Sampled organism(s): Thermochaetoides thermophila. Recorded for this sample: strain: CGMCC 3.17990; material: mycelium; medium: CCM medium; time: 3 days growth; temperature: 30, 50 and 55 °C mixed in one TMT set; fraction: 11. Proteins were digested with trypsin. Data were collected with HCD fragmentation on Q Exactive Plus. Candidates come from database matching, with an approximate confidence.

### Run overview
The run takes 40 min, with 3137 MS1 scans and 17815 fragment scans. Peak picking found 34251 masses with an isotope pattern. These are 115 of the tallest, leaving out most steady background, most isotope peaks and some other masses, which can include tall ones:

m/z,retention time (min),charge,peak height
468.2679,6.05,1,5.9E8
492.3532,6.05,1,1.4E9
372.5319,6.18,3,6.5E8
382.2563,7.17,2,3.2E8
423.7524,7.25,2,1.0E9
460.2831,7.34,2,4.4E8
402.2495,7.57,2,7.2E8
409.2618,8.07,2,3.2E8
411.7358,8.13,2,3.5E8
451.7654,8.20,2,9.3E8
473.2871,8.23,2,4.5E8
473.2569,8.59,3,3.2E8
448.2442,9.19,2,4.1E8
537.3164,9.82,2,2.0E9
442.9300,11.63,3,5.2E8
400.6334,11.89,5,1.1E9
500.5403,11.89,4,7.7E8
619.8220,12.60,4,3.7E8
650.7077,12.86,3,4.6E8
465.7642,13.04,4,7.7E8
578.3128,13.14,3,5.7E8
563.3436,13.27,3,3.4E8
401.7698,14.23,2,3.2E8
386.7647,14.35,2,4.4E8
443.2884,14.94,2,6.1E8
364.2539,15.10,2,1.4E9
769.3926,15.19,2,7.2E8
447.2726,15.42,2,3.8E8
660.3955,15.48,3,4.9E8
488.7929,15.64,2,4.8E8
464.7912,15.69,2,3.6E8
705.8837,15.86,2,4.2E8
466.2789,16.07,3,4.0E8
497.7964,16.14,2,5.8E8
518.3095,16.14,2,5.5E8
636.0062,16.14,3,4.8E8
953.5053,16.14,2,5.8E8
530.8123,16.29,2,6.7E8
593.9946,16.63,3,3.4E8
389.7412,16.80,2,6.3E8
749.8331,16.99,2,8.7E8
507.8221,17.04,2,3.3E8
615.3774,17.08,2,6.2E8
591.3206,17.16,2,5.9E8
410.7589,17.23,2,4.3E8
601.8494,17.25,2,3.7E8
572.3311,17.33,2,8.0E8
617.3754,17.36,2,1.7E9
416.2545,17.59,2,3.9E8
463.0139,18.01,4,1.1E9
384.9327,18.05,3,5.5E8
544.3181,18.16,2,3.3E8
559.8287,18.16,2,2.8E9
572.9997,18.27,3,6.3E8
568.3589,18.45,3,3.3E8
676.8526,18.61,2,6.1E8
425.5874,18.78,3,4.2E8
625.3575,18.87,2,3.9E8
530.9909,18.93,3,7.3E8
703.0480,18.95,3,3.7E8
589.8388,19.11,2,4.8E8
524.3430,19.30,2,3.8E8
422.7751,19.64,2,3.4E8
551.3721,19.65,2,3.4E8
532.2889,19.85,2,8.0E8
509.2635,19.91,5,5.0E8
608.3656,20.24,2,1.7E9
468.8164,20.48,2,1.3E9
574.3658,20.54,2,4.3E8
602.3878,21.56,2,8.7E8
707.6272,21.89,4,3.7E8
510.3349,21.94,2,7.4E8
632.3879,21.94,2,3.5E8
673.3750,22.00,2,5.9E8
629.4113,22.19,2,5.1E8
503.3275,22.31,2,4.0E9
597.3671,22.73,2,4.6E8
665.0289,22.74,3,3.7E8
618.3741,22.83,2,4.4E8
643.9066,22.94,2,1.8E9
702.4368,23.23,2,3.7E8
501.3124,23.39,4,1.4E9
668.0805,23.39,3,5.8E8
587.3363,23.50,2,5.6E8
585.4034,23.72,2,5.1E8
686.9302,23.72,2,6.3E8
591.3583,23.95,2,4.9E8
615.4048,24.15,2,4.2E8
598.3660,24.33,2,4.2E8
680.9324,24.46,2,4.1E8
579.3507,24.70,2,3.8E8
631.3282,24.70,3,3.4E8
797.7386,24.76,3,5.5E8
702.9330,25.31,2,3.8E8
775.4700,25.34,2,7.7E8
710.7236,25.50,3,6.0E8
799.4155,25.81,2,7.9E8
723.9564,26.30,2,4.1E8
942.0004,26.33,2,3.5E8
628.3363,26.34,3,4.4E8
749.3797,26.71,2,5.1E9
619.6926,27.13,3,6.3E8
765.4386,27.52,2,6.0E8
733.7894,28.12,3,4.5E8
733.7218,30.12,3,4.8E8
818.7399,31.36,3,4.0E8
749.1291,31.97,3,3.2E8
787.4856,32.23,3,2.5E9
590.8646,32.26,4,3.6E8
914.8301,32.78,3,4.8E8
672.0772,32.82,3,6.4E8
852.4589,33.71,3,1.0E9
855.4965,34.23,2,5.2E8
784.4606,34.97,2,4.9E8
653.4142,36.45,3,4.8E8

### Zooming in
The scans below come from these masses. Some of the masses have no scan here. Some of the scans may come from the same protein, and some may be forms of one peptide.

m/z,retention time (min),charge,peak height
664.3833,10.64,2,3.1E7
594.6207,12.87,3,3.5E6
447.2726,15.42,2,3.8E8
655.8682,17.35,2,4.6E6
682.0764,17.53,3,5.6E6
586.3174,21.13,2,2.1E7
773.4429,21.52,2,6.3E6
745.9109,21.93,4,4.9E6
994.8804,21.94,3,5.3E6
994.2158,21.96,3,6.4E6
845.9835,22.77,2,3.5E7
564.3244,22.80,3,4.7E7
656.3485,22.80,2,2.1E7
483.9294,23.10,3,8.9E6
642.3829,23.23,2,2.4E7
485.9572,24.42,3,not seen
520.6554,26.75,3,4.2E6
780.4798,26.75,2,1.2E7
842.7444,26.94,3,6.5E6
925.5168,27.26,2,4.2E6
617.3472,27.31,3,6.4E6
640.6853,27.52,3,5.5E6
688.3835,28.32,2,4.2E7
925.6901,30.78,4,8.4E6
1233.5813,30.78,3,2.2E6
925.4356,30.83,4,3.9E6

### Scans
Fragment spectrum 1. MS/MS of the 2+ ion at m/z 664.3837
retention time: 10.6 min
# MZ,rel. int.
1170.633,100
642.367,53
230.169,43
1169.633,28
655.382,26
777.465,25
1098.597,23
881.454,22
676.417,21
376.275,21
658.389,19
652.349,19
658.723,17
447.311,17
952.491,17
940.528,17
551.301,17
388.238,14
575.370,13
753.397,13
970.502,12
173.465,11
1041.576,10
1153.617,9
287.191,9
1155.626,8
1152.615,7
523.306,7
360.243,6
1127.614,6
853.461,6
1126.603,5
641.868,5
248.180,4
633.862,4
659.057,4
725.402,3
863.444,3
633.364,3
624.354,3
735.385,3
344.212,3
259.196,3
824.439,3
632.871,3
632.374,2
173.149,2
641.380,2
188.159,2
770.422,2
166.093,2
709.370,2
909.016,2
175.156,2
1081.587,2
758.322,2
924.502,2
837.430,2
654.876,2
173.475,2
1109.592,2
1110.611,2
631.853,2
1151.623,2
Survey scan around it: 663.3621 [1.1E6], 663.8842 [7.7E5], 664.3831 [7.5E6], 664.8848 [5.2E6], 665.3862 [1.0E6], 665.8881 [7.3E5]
Leading candidate: (tmt)-GTYTTQAK(tmt) - confident, 99%
Protein: Alpha-mannosidase (CTHT_0067100, G0SGP6, Chaetomium thermophilum)
Matched peaks:
  230.17 cleaved tag
  259.20 a1
  287.19 b1
  360.24 a2
  376.28 y1
  388.24 b2
  447.31 y2
  523.31 a3
  551.30 b3
  575.37 y3
  624.35 a4
  652.35 b4
  655.38 prec-H2O²⁺
  676.42 y4
  725.40 a5
  735.39 b5-H2O
  753.40 b5
  777.47 y5
  853.46 a6
  863.44 b6-H2O
  881.45 b6
  924.50 a7
  940.53 y6
  952.49 b7
  1041.58 y7

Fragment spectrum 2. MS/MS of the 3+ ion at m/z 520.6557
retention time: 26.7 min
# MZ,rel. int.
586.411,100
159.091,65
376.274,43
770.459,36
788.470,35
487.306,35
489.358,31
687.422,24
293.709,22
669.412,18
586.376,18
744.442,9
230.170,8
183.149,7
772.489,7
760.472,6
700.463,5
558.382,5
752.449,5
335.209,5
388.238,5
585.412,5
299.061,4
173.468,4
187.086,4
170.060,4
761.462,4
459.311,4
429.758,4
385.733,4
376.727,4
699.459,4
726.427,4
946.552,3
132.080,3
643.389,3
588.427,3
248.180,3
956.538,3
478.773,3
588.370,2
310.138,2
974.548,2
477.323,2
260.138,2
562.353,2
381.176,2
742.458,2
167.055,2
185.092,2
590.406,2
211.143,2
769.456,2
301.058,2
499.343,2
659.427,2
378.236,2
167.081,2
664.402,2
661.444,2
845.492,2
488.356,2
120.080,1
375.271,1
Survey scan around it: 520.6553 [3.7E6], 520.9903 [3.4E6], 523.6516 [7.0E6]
Leading candidate: (tmt)-GTVVTTWPLK(tmt) - confident, 99%
Protein: Alpha-mannosidase (CTHT_0067100, G0SGP6, Chaetomium thermophilum)
Matched peaks:
  159.09 Imm-W
  183.15 internal PL-CO
  211.14 internal PL
  230.17 cleaved tag
  293.71 y3²⁺
  376.27 y1
  378.24 y4-NH3²⁺
  388.24 b2
  459.31 a3
  487.31 b3
  489.36 y2
  558.38 a4
  586.38 b4
  586.41 y3
  659.43 a5
  669.41 b5-H2O
  687.42 b5
  760.47 a6
  770.46 b6-H2O
  772.49 y4
  788.47 b6
  946.55 a7
  956.54 b7-H2O
  974.55 b7

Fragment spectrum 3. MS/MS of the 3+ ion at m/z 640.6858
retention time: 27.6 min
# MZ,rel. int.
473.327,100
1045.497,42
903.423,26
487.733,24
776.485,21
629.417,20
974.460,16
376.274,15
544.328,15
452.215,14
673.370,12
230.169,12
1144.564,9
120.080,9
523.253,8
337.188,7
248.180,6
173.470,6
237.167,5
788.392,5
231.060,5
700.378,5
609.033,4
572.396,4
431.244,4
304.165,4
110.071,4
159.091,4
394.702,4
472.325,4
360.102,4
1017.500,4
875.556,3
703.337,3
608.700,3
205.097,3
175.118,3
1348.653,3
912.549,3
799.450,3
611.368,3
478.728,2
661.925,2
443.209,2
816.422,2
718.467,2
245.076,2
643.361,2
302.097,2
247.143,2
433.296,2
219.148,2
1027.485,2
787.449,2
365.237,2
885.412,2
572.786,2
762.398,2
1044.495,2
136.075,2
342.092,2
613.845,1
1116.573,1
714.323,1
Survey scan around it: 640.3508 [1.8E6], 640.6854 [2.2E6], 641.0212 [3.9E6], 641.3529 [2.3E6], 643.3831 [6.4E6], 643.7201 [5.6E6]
Leading candidate: (tmt)-GGSLEDDAAVFGVPK(tmt) - confident, 99%
Protein: Cyclin-like domain-containing protein (CTHT_0069020, G0SH78, Chaetomium thermophilum)
Matched peaks:
  120.08 Imm-F
  205.10 internal FG
  219.15 internal VF-CO
  230.17 cleaved tag
  231.06 internal DD
  237.17 y2²⁺
  245.08 internal ED
  247.14 internal VF
  302.10 internal DDA
  304.17 internal VFG
  342.09 internal EDD-H2O
  360.10 internal EDD
  376.27 y1
  431.24 b3
  473.33 y2
  544.33 b4
  572.40 y3
  629.42 y4
  673.37 b5
  776.49 y5
  788.39 b6
  875.56 y6
  885.41 b7-H2O
  903.42 b7
  974.46 b8
  1017.50 a9
  1027.49 b9-H2O
  1045.50 b9
  1116.57 a10
  1144.56 b10
  1348.65 b12

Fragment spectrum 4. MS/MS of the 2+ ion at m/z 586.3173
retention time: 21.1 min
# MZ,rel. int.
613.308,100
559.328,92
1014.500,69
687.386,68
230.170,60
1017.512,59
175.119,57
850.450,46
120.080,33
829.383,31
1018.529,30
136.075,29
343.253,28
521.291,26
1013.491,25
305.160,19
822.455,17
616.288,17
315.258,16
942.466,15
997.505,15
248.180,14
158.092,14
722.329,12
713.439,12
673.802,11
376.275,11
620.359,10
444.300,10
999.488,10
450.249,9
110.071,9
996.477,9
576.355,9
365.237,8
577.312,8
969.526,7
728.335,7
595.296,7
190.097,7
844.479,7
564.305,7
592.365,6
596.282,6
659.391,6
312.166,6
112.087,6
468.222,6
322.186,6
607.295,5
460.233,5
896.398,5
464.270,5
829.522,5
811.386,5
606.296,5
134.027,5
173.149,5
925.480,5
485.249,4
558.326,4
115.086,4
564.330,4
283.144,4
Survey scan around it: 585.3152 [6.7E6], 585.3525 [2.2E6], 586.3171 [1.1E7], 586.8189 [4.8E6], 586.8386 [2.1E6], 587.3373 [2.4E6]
Leading candidate: (tmt)-LTDQYFR - confident, 99%
Protein: RNA splicing factor PRP9-like protein (CTHT_0027610, G0S767, Chaetomium thermophilum)
Matched peaks:
  112.09 Imm-R-NH3
  120.08 Imm-F
  136.08 Imm-Y
  158.09 y1-NH3
  175.12 y1
  230.17 cleaved tag
  305.16 y2-NH3
  315.26 a1
  322.19 y2
  343.25 b1
  444.30 b2
  468.22 y3-NH3
  485.25 y3
  559.33 b3
  577.31 prec-H2O²⁺
  595.30 y4-H2O
  596.28 y4-NH3
  613.31 y4
  659.39 a4
  687.39 b4
  728.34 y5
  822.46 a5
  829.38 y6
  850.45 b5

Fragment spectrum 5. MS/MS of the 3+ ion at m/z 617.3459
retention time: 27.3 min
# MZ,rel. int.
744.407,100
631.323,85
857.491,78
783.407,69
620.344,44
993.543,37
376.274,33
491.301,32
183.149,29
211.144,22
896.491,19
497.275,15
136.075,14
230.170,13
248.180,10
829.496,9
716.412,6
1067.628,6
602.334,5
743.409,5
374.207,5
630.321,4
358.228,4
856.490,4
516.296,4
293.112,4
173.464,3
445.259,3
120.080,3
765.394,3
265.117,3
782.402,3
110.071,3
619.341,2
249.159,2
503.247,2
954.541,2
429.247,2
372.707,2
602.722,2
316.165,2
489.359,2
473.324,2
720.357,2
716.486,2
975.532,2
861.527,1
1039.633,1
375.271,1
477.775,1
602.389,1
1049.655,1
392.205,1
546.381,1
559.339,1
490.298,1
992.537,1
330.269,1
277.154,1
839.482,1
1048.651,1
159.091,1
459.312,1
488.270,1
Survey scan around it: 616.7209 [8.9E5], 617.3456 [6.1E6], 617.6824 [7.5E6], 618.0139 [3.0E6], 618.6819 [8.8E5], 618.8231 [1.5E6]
Leading candidate: (tmt)-QSADLLPLYEDK(tmt) - confident, 99%
Protein: RNA splicing factor PRP9-like protein (CTHT_0027610, G0S767, Chaetomium thermophilum)
Matched peaks:
  136.08 Imm-Y
  183.15 internal LP-CO
  211.14 internal LP
  230.17 cleaved tag
  249.16 internal LY-CO
  265.12 internal YE-CO
  277.15 internal LY
  293.11 internal YE
  358.23 b1
  374.21 internal PLY
  376.27 y1
  392.21 y4²⁺
  445.26 b2
  488.27 y6-H2O²⁺
  491.30 y2
  497.28 y6²⁺
  503.25 internal PLYE
  516.30 b3
  602.33 y3-H2O
  620.34 y3
  631.32 b4
  716.41 a5
  744.41 b5
  765.39 y4-H2O
  783.41 y4
  829.50 a6
  839.48 b6-H2O
  857.49 b6
  896.49 y5
  954.54 b7
  975.53 y6-H2O
  993.54 y6
  1039.63 a8
  1067.63 b8

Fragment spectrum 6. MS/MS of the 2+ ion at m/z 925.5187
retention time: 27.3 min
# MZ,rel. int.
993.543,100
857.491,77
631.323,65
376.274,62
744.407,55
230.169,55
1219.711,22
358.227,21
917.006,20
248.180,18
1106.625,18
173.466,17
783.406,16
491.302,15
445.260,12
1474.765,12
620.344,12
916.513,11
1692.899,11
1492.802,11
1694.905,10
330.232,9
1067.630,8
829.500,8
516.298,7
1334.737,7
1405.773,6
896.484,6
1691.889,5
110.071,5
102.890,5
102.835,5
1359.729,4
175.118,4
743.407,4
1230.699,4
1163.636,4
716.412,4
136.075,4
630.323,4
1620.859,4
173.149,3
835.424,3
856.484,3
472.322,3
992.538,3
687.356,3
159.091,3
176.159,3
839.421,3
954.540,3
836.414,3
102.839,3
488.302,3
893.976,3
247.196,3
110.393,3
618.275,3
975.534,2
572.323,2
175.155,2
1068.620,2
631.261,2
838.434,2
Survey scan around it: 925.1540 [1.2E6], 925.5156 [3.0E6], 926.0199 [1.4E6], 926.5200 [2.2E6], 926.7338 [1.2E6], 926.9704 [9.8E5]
The same neutral mass as scan 5, in a different charge state and at about the same time. Shared peaks include that scan's b7, b8, y1, y2, y3, y4, y5 and y6.
Leading candidate: (tmt)-QSADLLPLYEDK(tmt) - confident, 99%
Protein: RNA splicing factor PRP9-like protein (CTHT_0027610, G0S767, Chaetomium thermophilum)
Matched peaks:
  136.08 Imm-Y
  230.17 cleaved tag
  330.23 a1
  358.23 b1
  376.27 y1
  445.26 b2
  488.30 a3
  491.30 y2
  516.30 b3
  618.28 internal PLYED
  620.34 y3
  631.32 b4
  716.41 a5
  744.41 b5
  783.41 y4
  829.50 a6
  857.49 b6
  896.48 y5
  916.51 prec-H2O²⁺
  917.01 prec-NH3²⁺
  954.54 b7
  975.53 y6-H2O
  993.54 y6
  1067.63 b8
  1106.63 y7
  1219.71 y8
  1230.70 b9
  1334.74 y9
  1359.73 b10
  1405.77 y10
  1474.77 b11
  1492.80 y11

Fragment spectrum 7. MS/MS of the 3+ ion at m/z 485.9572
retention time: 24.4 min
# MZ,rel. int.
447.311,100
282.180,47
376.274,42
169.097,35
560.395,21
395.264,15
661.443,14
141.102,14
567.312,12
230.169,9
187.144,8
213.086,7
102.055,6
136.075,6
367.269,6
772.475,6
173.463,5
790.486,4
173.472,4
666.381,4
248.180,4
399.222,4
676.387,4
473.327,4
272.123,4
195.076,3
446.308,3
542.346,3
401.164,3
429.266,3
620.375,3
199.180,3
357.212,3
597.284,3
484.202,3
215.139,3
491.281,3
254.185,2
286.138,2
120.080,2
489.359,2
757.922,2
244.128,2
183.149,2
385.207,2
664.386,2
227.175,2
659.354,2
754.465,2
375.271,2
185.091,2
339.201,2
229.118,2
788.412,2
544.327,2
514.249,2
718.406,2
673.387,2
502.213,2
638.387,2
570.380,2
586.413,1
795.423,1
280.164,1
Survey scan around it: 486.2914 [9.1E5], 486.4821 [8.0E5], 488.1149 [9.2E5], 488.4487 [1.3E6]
Leading candidate: none found

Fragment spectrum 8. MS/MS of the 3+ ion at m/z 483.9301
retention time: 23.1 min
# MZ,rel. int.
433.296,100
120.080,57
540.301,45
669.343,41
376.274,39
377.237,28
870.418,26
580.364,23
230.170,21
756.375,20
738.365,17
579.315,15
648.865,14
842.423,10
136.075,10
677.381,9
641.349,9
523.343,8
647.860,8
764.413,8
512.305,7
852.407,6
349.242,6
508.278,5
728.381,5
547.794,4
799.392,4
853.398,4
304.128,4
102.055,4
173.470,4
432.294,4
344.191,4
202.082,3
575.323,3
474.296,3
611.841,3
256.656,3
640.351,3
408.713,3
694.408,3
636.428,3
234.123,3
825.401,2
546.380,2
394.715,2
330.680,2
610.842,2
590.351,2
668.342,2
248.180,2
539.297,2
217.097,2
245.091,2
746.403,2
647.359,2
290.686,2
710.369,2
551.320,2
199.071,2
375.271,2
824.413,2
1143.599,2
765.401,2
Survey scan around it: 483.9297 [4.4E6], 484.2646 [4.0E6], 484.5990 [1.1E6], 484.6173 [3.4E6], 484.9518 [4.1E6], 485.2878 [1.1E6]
Leading candidate: (tmt)-FYESNFGK(tmt) - confident, 99%
Protein: Alpha-mannosidase (CTHT_0067100, G0SGP6, Chaetomium thermophilum)
Matched peaks:
  102.06 Imm-E
  120.08 Imm-F
  136.08 Imm-Y
  202.08 internal SN
  230.17 cleaved tag
  290.69 y3²⁺
  349.24 a1
  376.27 y1
  377.24 b1
  433.30 y2
  512.31 a2
  540.30 b2
  580.36 y3
  641.35 a3
  669.34 b3
  677.38 y4-NH3
  694.41 y4
  728.38 a4
  738.37 b4-H2O
  756.38 b4
  764.41 y5-NH3
  842.42 a5
  852.41 b5-H2O
  853.40 b5-NH3
  870.42 b5

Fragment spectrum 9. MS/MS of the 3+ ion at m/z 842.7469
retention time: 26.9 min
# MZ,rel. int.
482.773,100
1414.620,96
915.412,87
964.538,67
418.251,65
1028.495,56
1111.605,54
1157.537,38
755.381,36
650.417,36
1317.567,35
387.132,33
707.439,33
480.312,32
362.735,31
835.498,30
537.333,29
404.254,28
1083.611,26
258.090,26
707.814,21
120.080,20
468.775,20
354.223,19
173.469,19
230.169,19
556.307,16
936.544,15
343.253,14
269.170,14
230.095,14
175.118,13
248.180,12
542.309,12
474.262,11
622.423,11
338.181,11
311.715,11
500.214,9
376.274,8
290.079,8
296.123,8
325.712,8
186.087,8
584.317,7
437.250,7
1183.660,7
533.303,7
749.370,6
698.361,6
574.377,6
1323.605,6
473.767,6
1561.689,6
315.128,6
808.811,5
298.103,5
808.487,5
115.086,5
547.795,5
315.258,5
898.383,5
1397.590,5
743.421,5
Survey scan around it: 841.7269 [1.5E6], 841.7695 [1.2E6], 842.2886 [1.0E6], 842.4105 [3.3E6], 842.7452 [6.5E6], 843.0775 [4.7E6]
Leading candidate: (tmt)-LHGLGQEFPC(cam)EIC(cam)GNFVYR isolated at M+1 - confident, 99%
Protein: RNA splicing factor PRP9-like protein (CTHT_0027610, G0S767, Chaetomium thermophilum)
Matched peaks:
  120.08 Imm-F
  175.12 y1
  186.09 internal GQ
  230.10 internal PC(cam)-CO
  230.17 cleaved tag
  258.09 internal PC(cam)
  269.17 b3²⁺
  290.08 internal C(cam)E
  315.13 internal GQE
  315.26 a1
  325.71 b4²⁺
  338.18 y2
  343.25 b1
  354.22 b5²⁺
  387.13 internal PC(cam)E
  418.25 b6²⁺
  437.25 y3
  473.77 b7-H2O²⁺
  474.26 b7-NH3²⁺
  480.31 b2
  482.77 b7²⁺
  500.21 internal PC(cam)EI
  537.33 b3
  547.80 b8-NH3²⁺
  556.31 b8²⁺
  584.32 y4
  622.42 a4
  650.42 b4
  698.36 y5
  707.44 b5
  707.81 y11²⁺
  749.37 b11²⁺
  755.38 y6
  835.50 b6
  898.38 y7-NH3
  915.41 y7
  936.54 a7
  964.54 b7
  1028.50 y8
  1083.61 a8
  1111.61 b8
  1157.54 y9
  1317.57 y10
  1397.59 y11-NH3
  1414.62 y11
  1561.69 y12

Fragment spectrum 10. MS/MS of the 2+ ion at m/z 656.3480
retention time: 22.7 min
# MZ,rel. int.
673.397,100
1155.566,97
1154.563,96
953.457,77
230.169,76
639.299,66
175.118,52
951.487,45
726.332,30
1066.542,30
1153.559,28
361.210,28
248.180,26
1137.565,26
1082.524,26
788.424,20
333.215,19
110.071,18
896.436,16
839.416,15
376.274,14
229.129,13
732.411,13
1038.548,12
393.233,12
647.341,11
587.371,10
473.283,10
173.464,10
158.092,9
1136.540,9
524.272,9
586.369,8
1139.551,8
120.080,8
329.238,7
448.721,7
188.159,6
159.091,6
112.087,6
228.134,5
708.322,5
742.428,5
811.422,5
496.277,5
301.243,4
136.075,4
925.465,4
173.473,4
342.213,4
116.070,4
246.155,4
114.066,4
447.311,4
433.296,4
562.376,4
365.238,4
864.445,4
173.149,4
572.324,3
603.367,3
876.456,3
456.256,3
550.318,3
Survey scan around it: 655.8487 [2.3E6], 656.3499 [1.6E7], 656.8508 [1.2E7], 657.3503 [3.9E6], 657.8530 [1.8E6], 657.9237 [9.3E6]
Leading candidate: (tmt)-MYDSLGGLAR - confident, 99%
Protein: Alpha-mannosidase (CTHT_0067100, G0SGP6, Chaetomium thermophilum)
Matched peaks:
  112.09 Imm-R-NH3
  136.08 Imm-Y
  158.09 y1-NH3
  175.12 y1
  228.13 internal LGG
  229.13 y2-NH3
  230.17 cleaved tag
  246.16 y2
  333.22 a1
  342.21 y3-NH3
  361.21 b1
  456.26 y5-NH3
  473.28 y5
  496.28 a2
  524.27 b2
  586.37 y6
  639.30 b3
  647.34 prec-H2O²⁺
  673.40 y7
  708.32 b4-H2O
  726.33 b4
  788.42 y8
  811.42 a5
  839.42 b5
  896.44 b6
  925.47 a7
  951.49 y9
  953.46 b7
  1038.55 a8
  1066.54 b8

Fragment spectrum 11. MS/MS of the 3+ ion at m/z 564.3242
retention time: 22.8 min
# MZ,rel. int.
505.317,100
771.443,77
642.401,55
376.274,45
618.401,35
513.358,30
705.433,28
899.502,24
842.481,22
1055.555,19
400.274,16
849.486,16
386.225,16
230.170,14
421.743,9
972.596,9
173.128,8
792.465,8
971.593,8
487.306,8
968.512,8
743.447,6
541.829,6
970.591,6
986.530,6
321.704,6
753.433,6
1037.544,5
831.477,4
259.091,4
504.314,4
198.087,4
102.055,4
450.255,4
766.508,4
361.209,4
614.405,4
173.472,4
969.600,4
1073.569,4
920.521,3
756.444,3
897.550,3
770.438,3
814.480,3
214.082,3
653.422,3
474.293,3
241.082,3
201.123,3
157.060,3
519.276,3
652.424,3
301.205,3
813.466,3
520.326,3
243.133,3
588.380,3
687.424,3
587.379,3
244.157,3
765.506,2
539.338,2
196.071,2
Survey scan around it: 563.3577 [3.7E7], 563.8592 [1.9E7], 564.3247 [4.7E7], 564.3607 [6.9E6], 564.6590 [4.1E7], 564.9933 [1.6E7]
Leading candidate: (tmt)-AVLEEAGSSLEK(tmt) - confident, 99%
Protein: Uncharacterized protein (CTHT_0059590, G0SET0, Chaetomium thermophilum)
Matched peaks:
  102.06 Imm-E
  173.13 internal SL-CO
  201.12 internal SL
  230.17 cleaved tag
  241.08 internal EE-H2O
  243.13 internal LE
  244.16 y2-H2O²⁺
  259.09 internal EE
  301.21 b1
  376.27 y1
  400.27 b2
  487.31 y2-H2O
  505.32 y2
  513.36 b3
  614.41 a4
  618.40 y3
  642.40 b4
  687.42 y4-H2O
  705.43 y4
  743.45 a5
  753.43 b5-H2O
  771.44 b5
  792.47 y5
  814.48 a6
  831.48 y6-H2O
  842.48 b6
  849.49 y6
  899.50 b7
  920.52 y7
  986.53 b8
  1055.56 b9-H2O
  1073.57 b9

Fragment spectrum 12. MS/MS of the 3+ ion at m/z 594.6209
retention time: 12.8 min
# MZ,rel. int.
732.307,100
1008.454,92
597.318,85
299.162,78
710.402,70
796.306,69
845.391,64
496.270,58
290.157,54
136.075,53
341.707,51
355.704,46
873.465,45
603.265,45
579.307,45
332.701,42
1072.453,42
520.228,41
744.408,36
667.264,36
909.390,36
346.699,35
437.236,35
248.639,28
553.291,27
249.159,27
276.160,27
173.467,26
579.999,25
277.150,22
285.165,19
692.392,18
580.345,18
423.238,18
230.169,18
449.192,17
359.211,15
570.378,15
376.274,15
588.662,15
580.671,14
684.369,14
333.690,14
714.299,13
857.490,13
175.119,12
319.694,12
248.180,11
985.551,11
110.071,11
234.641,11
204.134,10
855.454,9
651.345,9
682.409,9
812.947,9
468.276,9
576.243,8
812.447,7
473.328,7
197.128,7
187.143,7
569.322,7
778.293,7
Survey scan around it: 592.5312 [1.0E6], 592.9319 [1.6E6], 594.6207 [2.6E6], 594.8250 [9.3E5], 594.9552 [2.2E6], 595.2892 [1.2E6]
Leading candidate: (tmt)-EHTIYIEM(ox)AC(cam)NR - confident, 99%
Protein: Alpha-mannosidase (CTHT_0067100, G0SGP6, Chaetomium thermophilum)
Matched peaks:
  110.07 Imm-H
  136.08 Imm-Y
  175.12 y1
  230.17 cleaved tag
  248.64 b2²⁺
  290.16 b3-H2O²⁺
  299.16 b3²⁺
  346.70 b4-H2O²⁺
  355.70 b4²⁺
  359.21 b1
  437.24 b5²⁺
  449.19 y3
  468.28 a2
  496.27 b2
  520.23 y4
  569.32 a3
  579.31 b3-H2O
  597.32 b3
  603.27 y5-CH4SO
  667.26 y5
  682.41 a4
  692.39 b4-H2O
  710.40 b4
  732.31 y6-CH4SO
  778.29 y6-H2O
  796.31 y6
  845.39 y7-CH4SO
  855.45 b5-H2O
  873.47 b5
  909.39 y7
  1008.45 y8-CH4SO
  1072.45 y8

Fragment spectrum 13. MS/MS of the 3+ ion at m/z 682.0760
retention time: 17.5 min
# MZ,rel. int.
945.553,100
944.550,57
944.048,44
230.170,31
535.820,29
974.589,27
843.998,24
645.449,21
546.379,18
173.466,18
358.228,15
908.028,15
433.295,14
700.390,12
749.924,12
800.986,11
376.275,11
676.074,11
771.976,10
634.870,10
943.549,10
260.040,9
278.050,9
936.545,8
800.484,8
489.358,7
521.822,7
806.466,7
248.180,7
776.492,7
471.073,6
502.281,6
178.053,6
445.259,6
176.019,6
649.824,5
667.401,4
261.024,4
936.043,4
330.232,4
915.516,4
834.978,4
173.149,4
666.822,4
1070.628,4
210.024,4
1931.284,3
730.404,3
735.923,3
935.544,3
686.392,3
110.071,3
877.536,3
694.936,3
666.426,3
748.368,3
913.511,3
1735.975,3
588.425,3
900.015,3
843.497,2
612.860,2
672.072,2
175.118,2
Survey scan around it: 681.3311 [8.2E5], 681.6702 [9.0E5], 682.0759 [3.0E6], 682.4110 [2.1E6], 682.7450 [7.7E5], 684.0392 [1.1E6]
Leading candidate: (tmt)-QSGPGGK(tmt)PTMVLGK(tmt) - confident, 99%
Protein: non-specific serine/threonine protein kinase (CTHT_0005670, G0RY73, Chaetomium thermophilum)
Matched peaks:
  230.17 cleaved tag
  330.23 a1
  358.23 b1
  376.28 y1
  433.30 y2
  445.26 b2
  502.28 b3
  535.82 b7²⁺
  546.38 y3
  634.87 b9²⁺
  645.45 y4
  666.43 y8²⁺
  676.07 prec-H2O³⁺
  694.94 y9²⁺
  700.39 b10²⁺
  749.92 b11²⁺
  771.98 y11²⁺
  776.49 y5
  800.48 y12²⁺
  800.99 y12²⁺ isotope
  806.47 b12²⁺
  834.98 b13²⁺
  844.00 y13²⁺
  877.54 y6
  974.59 y7
  1070.63 b7

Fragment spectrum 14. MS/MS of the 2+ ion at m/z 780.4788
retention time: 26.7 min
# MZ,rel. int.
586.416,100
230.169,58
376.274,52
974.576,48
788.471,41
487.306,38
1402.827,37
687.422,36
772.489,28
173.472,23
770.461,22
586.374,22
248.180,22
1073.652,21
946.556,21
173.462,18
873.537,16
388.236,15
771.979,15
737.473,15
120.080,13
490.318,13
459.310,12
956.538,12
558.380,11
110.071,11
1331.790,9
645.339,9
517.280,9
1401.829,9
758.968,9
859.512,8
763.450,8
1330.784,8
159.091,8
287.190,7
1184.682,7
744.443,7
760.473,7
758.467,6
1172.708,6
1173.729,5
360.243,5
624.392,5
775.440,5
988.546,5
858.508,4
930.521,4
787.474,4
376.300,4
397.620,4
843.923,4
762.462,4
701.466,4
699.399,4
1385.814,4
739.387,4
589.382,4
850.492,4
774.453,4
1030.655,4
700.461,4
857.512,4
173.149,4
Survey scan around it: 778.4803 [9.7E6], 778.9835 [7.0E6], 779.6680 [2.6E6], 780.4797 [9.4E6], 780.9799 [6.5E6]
The same neutral mass as scan 2, at another charge and at about the same time. The peaks in common include that scan's b2, b3, b4, b5, b6, y1, y3 and y4.
Leading candidate: (tmt)-GTVVTTWPLK(tmt) - confident, 99%
Protein: Alpha-mannosidase (CTHT_0067100, G0SGP6, Chaetomium thermophilum)
Matched peaks:
  159.09 Imm-W
  230.17 cleaved tag
  287.19 b1
  360.24 a2
  376.27 y1
  388.24 b2
  459.31 a3
  487.31 b3
  558.38 a4
  586.37 b4
  586.42 y3
  687.42 b5
  760.47 a6
  770.46 b6-H2O
  772.49 y4
  788.47 b6
  873.54 y5
  956.54 b7-H2O
  974.58 y6
  1073.65 y7
  1172.71 y8
  1184.68 b9

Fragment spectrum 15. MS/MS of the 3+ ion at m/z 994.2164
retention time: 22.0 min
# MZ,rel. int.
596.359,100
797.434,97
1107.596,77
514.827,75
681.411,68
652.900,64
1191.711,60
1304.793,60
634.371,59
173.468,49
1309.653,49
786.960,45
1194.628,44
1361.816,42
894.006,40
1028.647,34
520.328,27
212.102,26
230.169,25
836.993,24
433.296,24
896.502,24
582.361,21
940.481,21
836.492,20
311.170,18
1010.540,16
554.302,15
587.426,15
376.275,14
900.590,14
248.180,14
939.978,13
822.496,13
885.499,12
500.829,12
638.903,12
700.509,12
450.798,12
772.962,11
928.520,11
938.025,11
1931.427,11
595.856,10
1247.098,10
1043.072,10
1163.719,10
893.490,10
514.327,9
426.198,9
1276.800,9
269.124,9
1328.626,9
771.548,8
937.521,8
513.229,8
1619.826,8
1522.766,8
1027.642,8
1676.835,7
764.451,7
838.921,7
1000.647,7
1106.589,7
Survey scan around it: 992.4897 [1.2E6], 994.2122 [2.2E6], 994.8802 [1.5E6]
Leading candidate: (tmt)-K(tmt)IAEQYLGPNVDSPNVYNSGK(tmt) - confident, 99%
Protein: Alpha-mannosidase (CTHT_0067100, G0SGP6, Chaetomium thermophilum)
Matched peaks:
  212.10 internal PN
  230.17 cleaved tag
  269.12 internal GPN
  311.17 internal PNV
  376.28 y1
  426.20 internal PNVD
  433.30 y2
  450.80 b4²⁺
  513.23 internal PNVDS
  514.83 b5²⁺
  520.33 y3
  554.30 y8²⁺
  587.43 b1
  596.36 b6²⁺
  634.37 y4
  652.90 b7²⁺
  681.41 b8²⁺
  700.51 b2
  771.55 b3
  786.96 b10²⁺
  797.43 y5
  836.49 b11²⁺
  836.99 b11²⁺ isotope
  838.92 y14²⁺
  885.50 b12-NH3²⁺
  894.01 b12²⁺
  896.50 y6
  900.59 b4
  928.52 b13-H2O²⁺
  937.52 b13²⁺
  938.03 b13²⁺ isotope
  1000.65 a5
  1010.54 y7
  1028.65 b5
  1043.07 b15²⁺
  1107.60 y8
  1163.72 a6
  1191.71 b6
  1194.63 y9
  1276.80 a7
  1304.79 b7
  1309.65 y10
  1361.82 b8
  1522.77 y12
  1619.83 y13
  1676.84 y14

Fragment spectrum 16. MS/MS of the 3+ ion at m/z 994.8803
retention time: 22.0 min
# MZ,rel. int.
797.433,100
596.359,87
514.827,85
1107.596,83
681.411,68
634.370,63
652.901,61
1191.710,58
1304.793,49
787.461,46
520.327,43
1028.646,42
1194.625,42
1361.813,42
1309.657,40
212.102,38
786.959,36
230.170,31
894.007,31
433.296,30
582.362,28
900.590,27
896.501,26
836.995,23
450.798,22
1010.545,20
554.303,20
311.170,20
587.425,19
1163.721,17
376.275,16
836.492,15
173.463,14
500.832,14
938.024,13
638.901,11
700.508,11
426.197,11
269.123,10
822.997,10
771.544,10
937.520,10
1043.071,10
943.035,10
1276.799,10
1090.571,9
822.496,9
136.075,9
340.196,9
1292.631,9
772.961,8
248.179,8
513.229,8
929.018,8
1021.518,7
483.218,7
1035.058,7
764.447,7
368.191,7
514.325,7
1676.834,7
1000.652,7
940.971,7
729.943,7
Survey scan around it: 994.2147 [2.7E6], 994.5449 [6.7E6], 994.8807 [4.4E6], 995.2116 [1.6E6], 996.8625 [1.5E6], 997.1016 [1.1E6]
Leading candidate: (tmt)-K(tmt)IAEQYLGPNVDSPNVYNSGK(tmt) isolated at M+2 - confident, 99%
Protein: Alpha-mannosidase (CTHT_0067100, G0SGP6, Chaetomium thermophilum)
Matched peaks:
  136.08 Imm-Y
  212.10 internal PN
  230.17 cleaved tag
  269.12 internal GPN
  311.17 internal PNV
  368.19 internal GPNV
  376.28 y1
  426.20 internal PNVD
  433.30 y2
  450.80 b4²⁺
  513.23 internal PNVDS
  514.83 b5²⁺
  520.33 y3
  554.30 y8²⁺
  587.43 b1
  596.36 b6²⁺
  634.37 y4
  652.90 b7²⁺
  681.41 b8²⁺
  700.51 b2
  729.94 b9²⁺
  771.54 b3
  786.96 b10²⁺
  787.46 b10²⁺ isotope
  797.43 y5
  836.49 b11²⁺
  837.00 b11²⁺ isotope
  894.01 b12²⁺
  896.50 y6
  900.59 b4
  937.52 b13²⁺
  938.02 b13²⁺ isotope
  1000.65 a5
  1010.55 y7
  1028.65 b5
  1043.07 b15²⁺
  1090.57 y8-NH3
  1107.60 y8
  1163.72 a6
  1191.71 b6
  1194.63 y9
  1276.80 a7
  1292.63 y10-NH3
  1304.79 b7
  1309.66 y10
  1361.81 b8
  1676.83 y14

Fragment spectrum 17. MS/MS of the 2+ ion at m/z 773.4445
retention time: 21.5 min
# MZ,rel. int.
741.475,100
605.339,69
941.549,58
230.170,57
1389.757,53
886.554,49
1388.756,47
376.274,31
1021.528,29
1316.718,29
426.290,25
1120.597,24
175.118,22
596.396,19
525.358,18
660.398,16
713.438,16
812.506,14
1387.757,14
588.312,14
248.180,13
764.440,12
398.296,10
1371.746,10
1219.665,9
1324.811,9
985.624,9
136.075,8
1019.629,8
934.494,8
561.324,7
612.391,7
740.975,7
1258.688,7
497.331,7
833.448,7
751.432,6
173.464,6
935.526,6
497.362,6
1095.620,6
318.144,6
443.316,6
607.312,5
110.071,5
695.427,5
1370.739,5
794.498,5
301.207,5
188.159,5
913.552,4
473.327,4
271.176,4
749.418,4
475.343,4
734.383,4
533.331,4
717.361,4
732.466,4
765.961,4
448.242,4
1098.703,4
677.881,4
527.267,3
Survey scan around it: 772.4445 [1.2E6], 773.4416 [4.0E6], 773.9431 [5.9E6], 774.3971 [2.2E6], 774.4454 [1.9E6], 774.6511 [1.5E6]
Leading candidate: (tmt)-PVVSTVEPGYLR - confident, 99%
Protein: Aromatic-L-amino-acid decarboxylase-like protein (CTHT_0032830, G0S5G0, Chaetomium thermophilum)
Matched peaks:
  136.08 Imm-Y
  175.12 y1
  230.17 cleaved tag
  271.18 y2-NH3
  318.14 internal PGY
  398.30 a2
  426.29 b2
  497.36 a3
  525.36 b3
  588.31 y5-NH3
  605.34 y5
  612.39 b4
  695.43 b5-H2O
  713.44 b5
  717.36 y6-NH3
  734.38 y6
  764.44 prec-H2O²⁺
  794.50 b6-H2O
  812.51 b6
  833.45 y7
  913.55 a7
  934.49 y8
  941.55 b7
  1021.53 y9
  1095.62 b9
  1120.60 y10
  1219.67 y11
  1258.69 b10

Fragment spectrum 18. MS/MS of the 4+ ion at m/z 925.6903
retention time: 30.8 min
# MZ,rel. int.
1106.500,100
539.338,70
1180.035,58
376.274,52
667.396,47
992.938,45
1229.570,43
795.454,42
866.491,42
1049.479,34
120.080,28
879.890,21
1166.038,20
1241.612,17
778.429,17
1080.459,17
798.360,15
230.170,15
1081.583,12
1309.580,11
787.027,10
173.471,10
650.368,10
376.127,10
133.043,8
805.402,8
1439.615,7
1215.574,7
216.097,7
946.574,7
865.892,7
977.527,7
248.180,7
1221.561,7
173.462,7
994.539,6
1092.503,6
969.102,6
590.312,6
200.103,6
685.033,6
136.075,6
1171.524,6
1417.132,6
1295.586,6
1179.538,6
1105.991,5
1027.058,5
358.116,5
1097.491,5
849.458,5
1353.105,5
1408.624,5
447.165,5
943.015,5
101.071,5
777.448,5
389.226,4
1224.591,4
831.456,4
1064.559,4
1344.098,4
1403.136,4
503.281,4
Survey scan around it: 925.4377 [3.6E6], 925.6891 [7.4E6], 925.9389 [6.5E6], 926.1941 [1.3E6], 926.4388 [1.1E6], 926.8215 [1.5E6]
Leading candidate: (tmt)-SWSSQC(cam)DLMDRYPELNFVC(cam)SQAQQYK(tmt) isolated at M+1 - confident, 99%
Protein: Alpha-mannosidase (CTHT_0067100, G0SGP6, Chaetomium thermophilum)
Matched peaks:
  101.07 Imm-Q
  120.08 Imm-F
  133.04 Imm-C(cam)
  136.08 Imm-Y
  200.10 internal QA
  216.10 internal SQ
  230.17 cleaved tag
  358.12 internal SQC(cam)-H2O
  376.13 internal SQC(cam)
  376.27 y1
  447.17 internal C(cam)SQA
  503.28 b2
  539.34 y2
  590.31 b3
  650.37 y3-NH3
  667.40 y3
  777.45 y4-H2O
  778.43 y4-NH3
  795.45 y4
  798.36 b11²⁺
  805.40 b5
  849.46 y5-NH3
  866.49 y5
  879.89 b12²⁺
  977.53 y6-NH3
  992.94 b14²⁺
  1049.48 b15²⁺
  1064.56 y7-NH3
  1080.46 b7
  1081.58 y7
  1097.49 b16-H2O²⁺
  1106.50 b16²⁺
  1171.52 b17-NH3²⁺
  1180.04 b17²⁺
  1224.59 y8-NH3
  1229.57 b18²⁺
  1241.61 y8
  1309.58 b19²⁺
  1344.10 b20-H2O²⁺
  1353.11 b20²⁺
  1408.62 b21-NH3²⁺
  1417.13 b21²⁺
  1439.62 b10

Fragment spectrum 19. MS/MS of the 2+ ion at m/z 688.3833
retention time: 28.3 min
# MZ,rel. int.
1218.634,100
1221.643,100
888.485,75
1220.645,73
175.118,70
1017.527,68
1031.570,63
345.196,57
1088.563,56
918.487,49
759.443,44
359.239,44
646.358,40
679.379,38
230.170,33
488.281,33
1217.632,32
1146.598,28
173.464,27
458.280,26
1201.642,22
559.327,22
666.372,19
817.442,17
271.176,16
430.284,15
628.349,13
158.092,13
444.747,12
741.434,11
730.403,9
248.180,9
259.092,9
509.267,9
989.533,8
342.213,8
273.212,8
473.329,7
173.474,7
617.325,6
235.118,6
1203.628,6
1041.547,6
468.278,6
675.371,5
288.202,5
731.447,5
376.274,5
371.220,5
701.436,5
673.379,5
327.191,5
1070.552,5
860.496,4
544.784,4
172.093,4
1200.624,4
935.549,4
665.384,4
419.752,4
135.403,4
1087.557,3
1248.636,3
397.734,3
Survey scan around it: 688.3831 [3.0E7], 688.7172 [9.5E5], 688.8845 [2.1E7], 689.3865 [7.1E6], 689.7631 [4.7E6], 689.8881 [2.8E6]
Leading candidate: (tmt)-DITSIEEALR - confident, 99%
Protein: RNA splicing factor PRP9-like protein (CTHT_0027610, G0S767, Chaetomium thermophilum)
Matched peaks:
  158.09 y1-NH3
  175.12 y1
  230.17 cleaved tag
  259.09 internal EE
  271.18 y2-NH3
  288.20 y2
  342.21 y3-NH3
  345.20 b1
  359.24 y3
  430.28 a2
  458.28 b2
  488.28 y4
  559.33 b3
  617.33 y5
  628.35 b4-H2O
  646.36 b4
  679.38 prec-H2O²⁺
  730.40 y6
  731.45 a5
  741.43 b5-H2O
  759.44 b5
  817.44 y7
  888.49 b6
  918.49 y8
  989.53 a7
  1017.53 b7
  1031.57 y9
  1070.55 b8-H2O
  1088.56 b8
  1201.64 b9

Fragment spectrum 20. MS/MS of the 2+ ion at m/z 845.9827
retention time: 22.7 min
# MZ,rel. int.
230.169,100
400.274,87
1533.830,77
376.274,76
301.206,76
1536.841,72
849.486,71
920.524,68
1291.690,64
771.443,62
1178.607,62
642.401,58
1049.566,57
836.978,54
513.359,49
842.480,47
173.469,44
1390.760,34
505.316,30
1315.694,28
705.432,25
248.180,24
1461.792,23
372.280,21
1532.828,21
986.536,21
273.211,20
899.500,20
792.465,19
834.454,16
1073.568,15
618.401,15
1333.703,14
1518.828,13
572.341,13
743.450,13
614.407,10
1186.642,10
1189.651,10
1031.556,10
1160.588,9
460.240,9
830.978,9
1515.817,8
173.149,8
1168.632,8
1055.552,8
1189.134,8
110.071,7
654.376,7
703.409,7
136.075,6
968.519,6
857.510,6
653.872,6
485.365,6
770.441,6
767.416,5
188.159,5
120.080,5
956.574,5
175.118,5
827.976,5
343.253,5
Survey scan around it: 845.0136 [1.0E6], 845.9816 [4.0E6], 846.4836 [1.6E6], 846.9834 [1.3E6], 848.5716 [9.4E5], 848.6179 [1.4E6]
The same neutral mass as scan 11, at another charge and at about the same time. Recurring here: scan 11's b9, y1, y2, y3, y4, y5, y6 and y7.
Leading candidate: (tmt)-AVLEEAGSSLEK(tmt) - confident, 99%
Protein: Uncharacterized protein (CTHT_0059590, G0SET0, Chaetomium thermophilum)
Matched peaks:
  230.17 cleaved tag
  273.21 a1
  301.21 b1
  372.28 a2
  376.27 y1
  400.27 b2
  485.37 a3
  505.32 y2
  513.36 b3
  614.41 a4
  618.40 y3
  642.40 b4
  705.43 y4
  743.45 a5
  771.44 b5
  792.47 y5
  836.98 prec-H2O²⁺
  842.48 b6
  849.49 y6
  899.50 b7
  920.52 y7
  968.52 b8-H2O
  986.54 b8
  1031.56 y8-H2O
  1049.57 y8
  1055.55 b9-H2O
  1073.57 b9
  1160.59 y9-H2O
  1168.63 b10-H2O
  1178.61 y9
  1186.64 b10
  1291.69 y10
  1315.69 b11
  1390.76 y11

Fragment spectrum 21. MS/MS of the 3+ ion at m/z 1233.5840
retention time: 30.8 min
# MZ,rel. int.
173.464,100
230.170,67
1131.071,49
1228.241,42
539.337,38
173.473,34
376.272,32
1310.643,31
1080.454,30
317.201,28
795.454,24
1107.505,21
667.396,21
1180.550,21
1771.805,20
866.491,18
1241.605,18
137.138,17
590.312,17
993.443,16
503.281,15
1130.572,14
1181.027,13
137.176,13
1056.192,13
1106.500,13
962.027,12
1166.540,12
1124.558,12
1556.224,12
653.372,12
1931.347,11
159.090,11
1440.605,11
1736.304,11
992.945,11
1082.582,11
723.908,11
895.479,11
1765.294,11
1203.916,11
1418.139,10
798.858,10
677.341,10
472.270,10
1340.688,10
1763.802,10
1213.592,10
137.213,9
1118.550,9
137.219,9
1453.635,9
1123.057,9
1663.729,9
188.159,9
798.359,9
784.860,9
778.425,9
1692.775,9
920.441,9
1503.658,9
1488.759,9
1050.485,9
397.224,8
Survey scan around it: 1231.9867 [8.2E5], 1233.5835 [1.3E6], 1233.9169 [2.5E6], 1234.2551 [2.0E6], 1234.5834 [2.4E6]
Leading candidate: (tmt)-SWSSQC(cam)DLMDRYPELNFVC(cam)SQAQQYK(tmt) - confident, 99%
Protein: Alpha-mannosidase (CTHT_0067100, G0SGP6, Chaetomium thermophilum)
Matched peaks:
  159.09 Imm-W
  230.17 cleaved tag
  317.20 b1
  376.27 y1
  503.28 b2
  539.34 y2
  590.31 b3
  667.40 y3
  677.34 b4
  778.43 y4-NH3
  795.45 y4
  798.36 b11²⁺
  798.86 b11²⁺ isotope
  866.49 y5
  992.95 b14²⁺
  993.44 b14²⁺ isotope
  1080.45 b7
  1106.50 b16²⁺
  1130.57 y16²⁺
  1241.61 y8
  1340.69 y9

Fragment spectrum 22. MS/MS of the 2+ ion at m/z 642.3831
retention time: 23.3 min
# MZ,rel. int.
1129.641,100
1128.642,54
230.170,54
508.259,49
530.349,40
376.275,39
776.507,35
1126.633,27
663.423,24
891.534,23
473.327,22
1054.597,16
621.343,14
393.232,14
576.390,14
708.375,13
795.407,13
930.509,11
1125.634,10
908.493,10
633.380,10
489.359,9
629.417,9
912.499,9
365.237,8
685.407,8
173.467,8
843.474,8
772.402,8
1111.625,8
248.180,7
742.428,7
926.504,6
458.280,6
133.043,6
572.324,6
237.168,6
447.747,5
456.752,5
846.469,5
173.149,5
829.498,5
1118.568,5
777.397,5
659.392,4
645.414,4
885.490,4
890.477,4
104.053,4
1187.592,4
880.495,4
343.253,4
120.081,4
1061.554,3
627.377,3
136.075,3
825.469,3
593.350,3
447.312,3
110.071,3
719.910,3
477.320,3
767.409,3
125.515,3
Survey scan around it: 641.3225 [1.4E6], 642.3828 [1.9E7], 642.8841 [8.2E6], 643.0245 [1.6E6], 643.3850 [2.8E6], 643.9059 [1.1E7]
Leading candidate: (tmt)-YDLSSLK(tmt) - confident, 99%
Protein: Uncharacterized protein (CTHT_0054110, G0SBM5, Chaetomium thermophilum)
Matched peaks:
  136.08 Imm-Y
  230.17 cleaved tag
  365.24 a1
  376.28 y1
  393.23 b1
  489.36 y2
  508.26 b2
  576.39 y3
  593.35 a3
  621.34 b3
  633.38 prec-H2O²⁺
  645.41 y4-H2O
  663.42 y4
  708.38 b4
  767.41 a5
  776.51 y5
  777.40 b5-H2O
  795.41 b5
  880.50 a6
  890.48 b6-H2O
  891.53 y6
  908.49 b6

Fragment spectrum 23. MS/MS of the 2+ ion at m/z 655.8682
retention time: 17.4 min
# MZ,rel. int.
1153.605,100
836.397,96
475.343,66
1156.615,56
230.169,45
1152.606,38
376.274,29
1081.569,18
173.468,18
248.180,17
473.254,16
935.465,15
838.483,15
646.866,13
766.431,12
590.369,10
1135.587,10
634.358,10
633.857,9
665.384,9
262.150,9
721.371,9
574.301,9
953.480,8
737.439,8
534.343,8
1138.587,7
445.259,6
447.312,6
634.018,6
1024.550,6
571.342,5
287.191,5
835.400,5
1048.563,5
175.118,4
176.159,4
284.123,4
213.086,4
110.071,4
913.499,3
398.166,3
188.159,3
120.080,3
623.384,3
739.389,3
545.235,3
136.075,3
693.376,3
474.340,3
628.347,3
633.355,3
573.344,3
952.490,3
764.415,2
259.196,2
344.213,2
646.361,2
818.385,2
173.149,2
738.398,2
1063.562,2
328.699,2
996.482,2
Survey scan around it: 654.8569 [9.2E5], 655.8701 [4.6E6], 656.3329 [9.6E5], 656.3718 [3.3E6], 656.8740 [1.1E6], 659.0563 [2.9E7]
Leading candidate: (tmt)-GGETFDVK(tmt) - confident, 99%
Protein: Alpha-mannosidase (CTHT_0067100, G0SGP6, Chaetomium thermophilum)
Matched peaks:
  120.08 Imm-F
  230.17 cleaved tag
  259.20 a1
  287.19 b1
  344.21 b2
  376.27 y1
  445.26 a3
  473.25 b3
  475.34 y2
  573.34 y3-NH3
  574.30 b4
  590.37 y3
  646.87 prec-H2O²⁺
  693.38 a5
  721.37 b5
  737.44 y4
  818.39 b6-H2O
  836.40 b6
  838.48 y5
  935.47 b7
  1024.55 y7

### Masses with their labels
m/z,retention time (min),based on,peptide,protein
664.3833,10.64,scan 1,(tmt)-GTYTTQAK(tmt),Alpha-mannosidase (G0SGP6)
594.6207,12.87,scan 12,(tmt)-EHTIYIEM(ox)AC(cam)NR,Alpha-mannosidase (G0SGP6)
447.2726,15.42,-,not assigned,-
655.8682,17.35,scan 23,(tmt)-GGETFDVK(tmt),Alpha-mannosidase (G0SGP6)
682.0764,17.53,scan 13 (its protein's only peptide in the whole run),(tmt)-QSGPGGK(tmt)PTMVLGK(tmt),non-specific serine/threonine protein kinase (G0RY73) (rests on one peptide)
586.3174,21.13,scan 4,(tmt)-LTDQYFR,RNA splicing factor PRP9-like protein (G0S767)
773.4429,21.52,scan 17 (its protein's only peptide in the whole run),(tmt)-PVVSTVEPGYLR,Aromatic-L-amino-acid decarboxylase-like protein (G0S5G0) (rests on one peptide)
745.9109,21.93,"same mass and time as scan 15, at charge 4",(tmt)-K(tmt)IAEQYLGPNVDSPNVYNSGK(tmt),Alpha-mannosidase (G0SGP6)
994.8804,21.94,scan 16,(tmt)-K(tmt)IAEQYLGPNVDSPNVYNSGK(tmt) isolated at M+2,Alpha-mannosidase (G0SGP6)
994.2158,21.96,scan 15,(tmt)-K(tmt)IAEQYLGPNVDSPNVYNSGK(tmt),Alpha-mannosidase (G0SGP6)
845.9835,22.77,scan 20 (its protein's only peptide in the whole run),(tmt)-AVLEEAGSSLEK(tmt),Uncharacterized protein (G0SET0) (rests on one peptide)
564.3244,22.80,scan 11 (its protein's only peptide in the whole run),(tmt)-AVLEEAGSSLEK(tmt),Uncharacterized protein (G0SET0) (rests on one peptide)
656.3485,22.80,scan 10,(tmt)-MYDSLGGLAR,Alpha-mannosidase (G0SGP6)
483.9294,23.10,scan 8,(tmt)-FYESNFGK(tmt),Alpha-mannosidase (G0SGP6)
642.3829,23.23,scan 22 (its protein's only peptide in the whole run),(tmt)-YDLSSLK(tmt),Uncharacterized protein (G0SBM5) (rests on one peptide)
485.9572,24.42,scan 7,not assigned,-
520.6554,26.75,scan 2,(tmt)-GTVVTTWPLK(tmt),Alpha-mannosidase (G0SGP6)
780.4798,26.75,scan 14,(tmt)-GTVVTTWPLK(tmt),Alpha-mannosidase (G0SGP6)
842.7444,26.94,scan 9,(tmt)-LHGLGQEFPC(cam)EIC(cam)GNFVYR isolated at M+1,RNA splicing factor PRP9-like protein (G0S767)
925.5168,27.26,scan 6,(tmt)-QSADLLPLYEDK(tmt),RNA splicing factor PRP9-like protein (G0S767)
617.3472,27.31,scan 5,(tmt)-QSADLLPLYEDK(tmt),RNA splicing factor PRP9-like protein (G0S767)
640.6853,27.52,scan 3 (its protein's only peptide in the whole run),(tmt)-GGSLEDDAAVFGVPK(tmt),Cyclin-like domain-containing protein (G0SH78) (rests on one peptide)
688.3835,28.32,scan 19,(tmt)-DITSIEEALR,RNA splicing factor PRP9-like protein (G0S767)
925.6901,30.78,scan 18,(tmt)-SWSSQC(cam)DLMDRYPELNFVC(cam)SQAQQYK(tmt) isolated at M+1,Alpha-mannosidase (G0SGP6)
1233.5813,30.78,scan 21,(tmt)-SWSSQC(cam)DLMDRYPELNFVC(cam)SQAQQYK(tmt),Alpha-mannosidase (G0SGP6)
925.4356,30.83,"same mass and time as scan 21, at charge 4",(tmt)-SWSSQC(cam)DLMDRYPELNFVC(cam)SQAQQYK(tmt),Alpha-mannosidase (G0SGP6)

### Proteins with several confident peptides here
- Scans 1, 2, 8, 10, 12, 14, 15, 16, 18, 21 and 23: 8 peptides of Alpha-mannosidase (CTHT_0067100, G0SGP6, Chaetomium thermophilum). These scans cover residues 2-9, 165-176, 261-281, 311-336, 388-395, 558-565 and 1021-1040 of its 1079 residues.
- Scans 4, 5, 6, 9 and 19: 4 peptides of RNA splicing factor PRP9-like protein (CTHT_0027610, G0S767, Chaetomium thermophilum). These scans cover residues 51-62, 178-184, 396-414 and 445-454 of its 498 residues.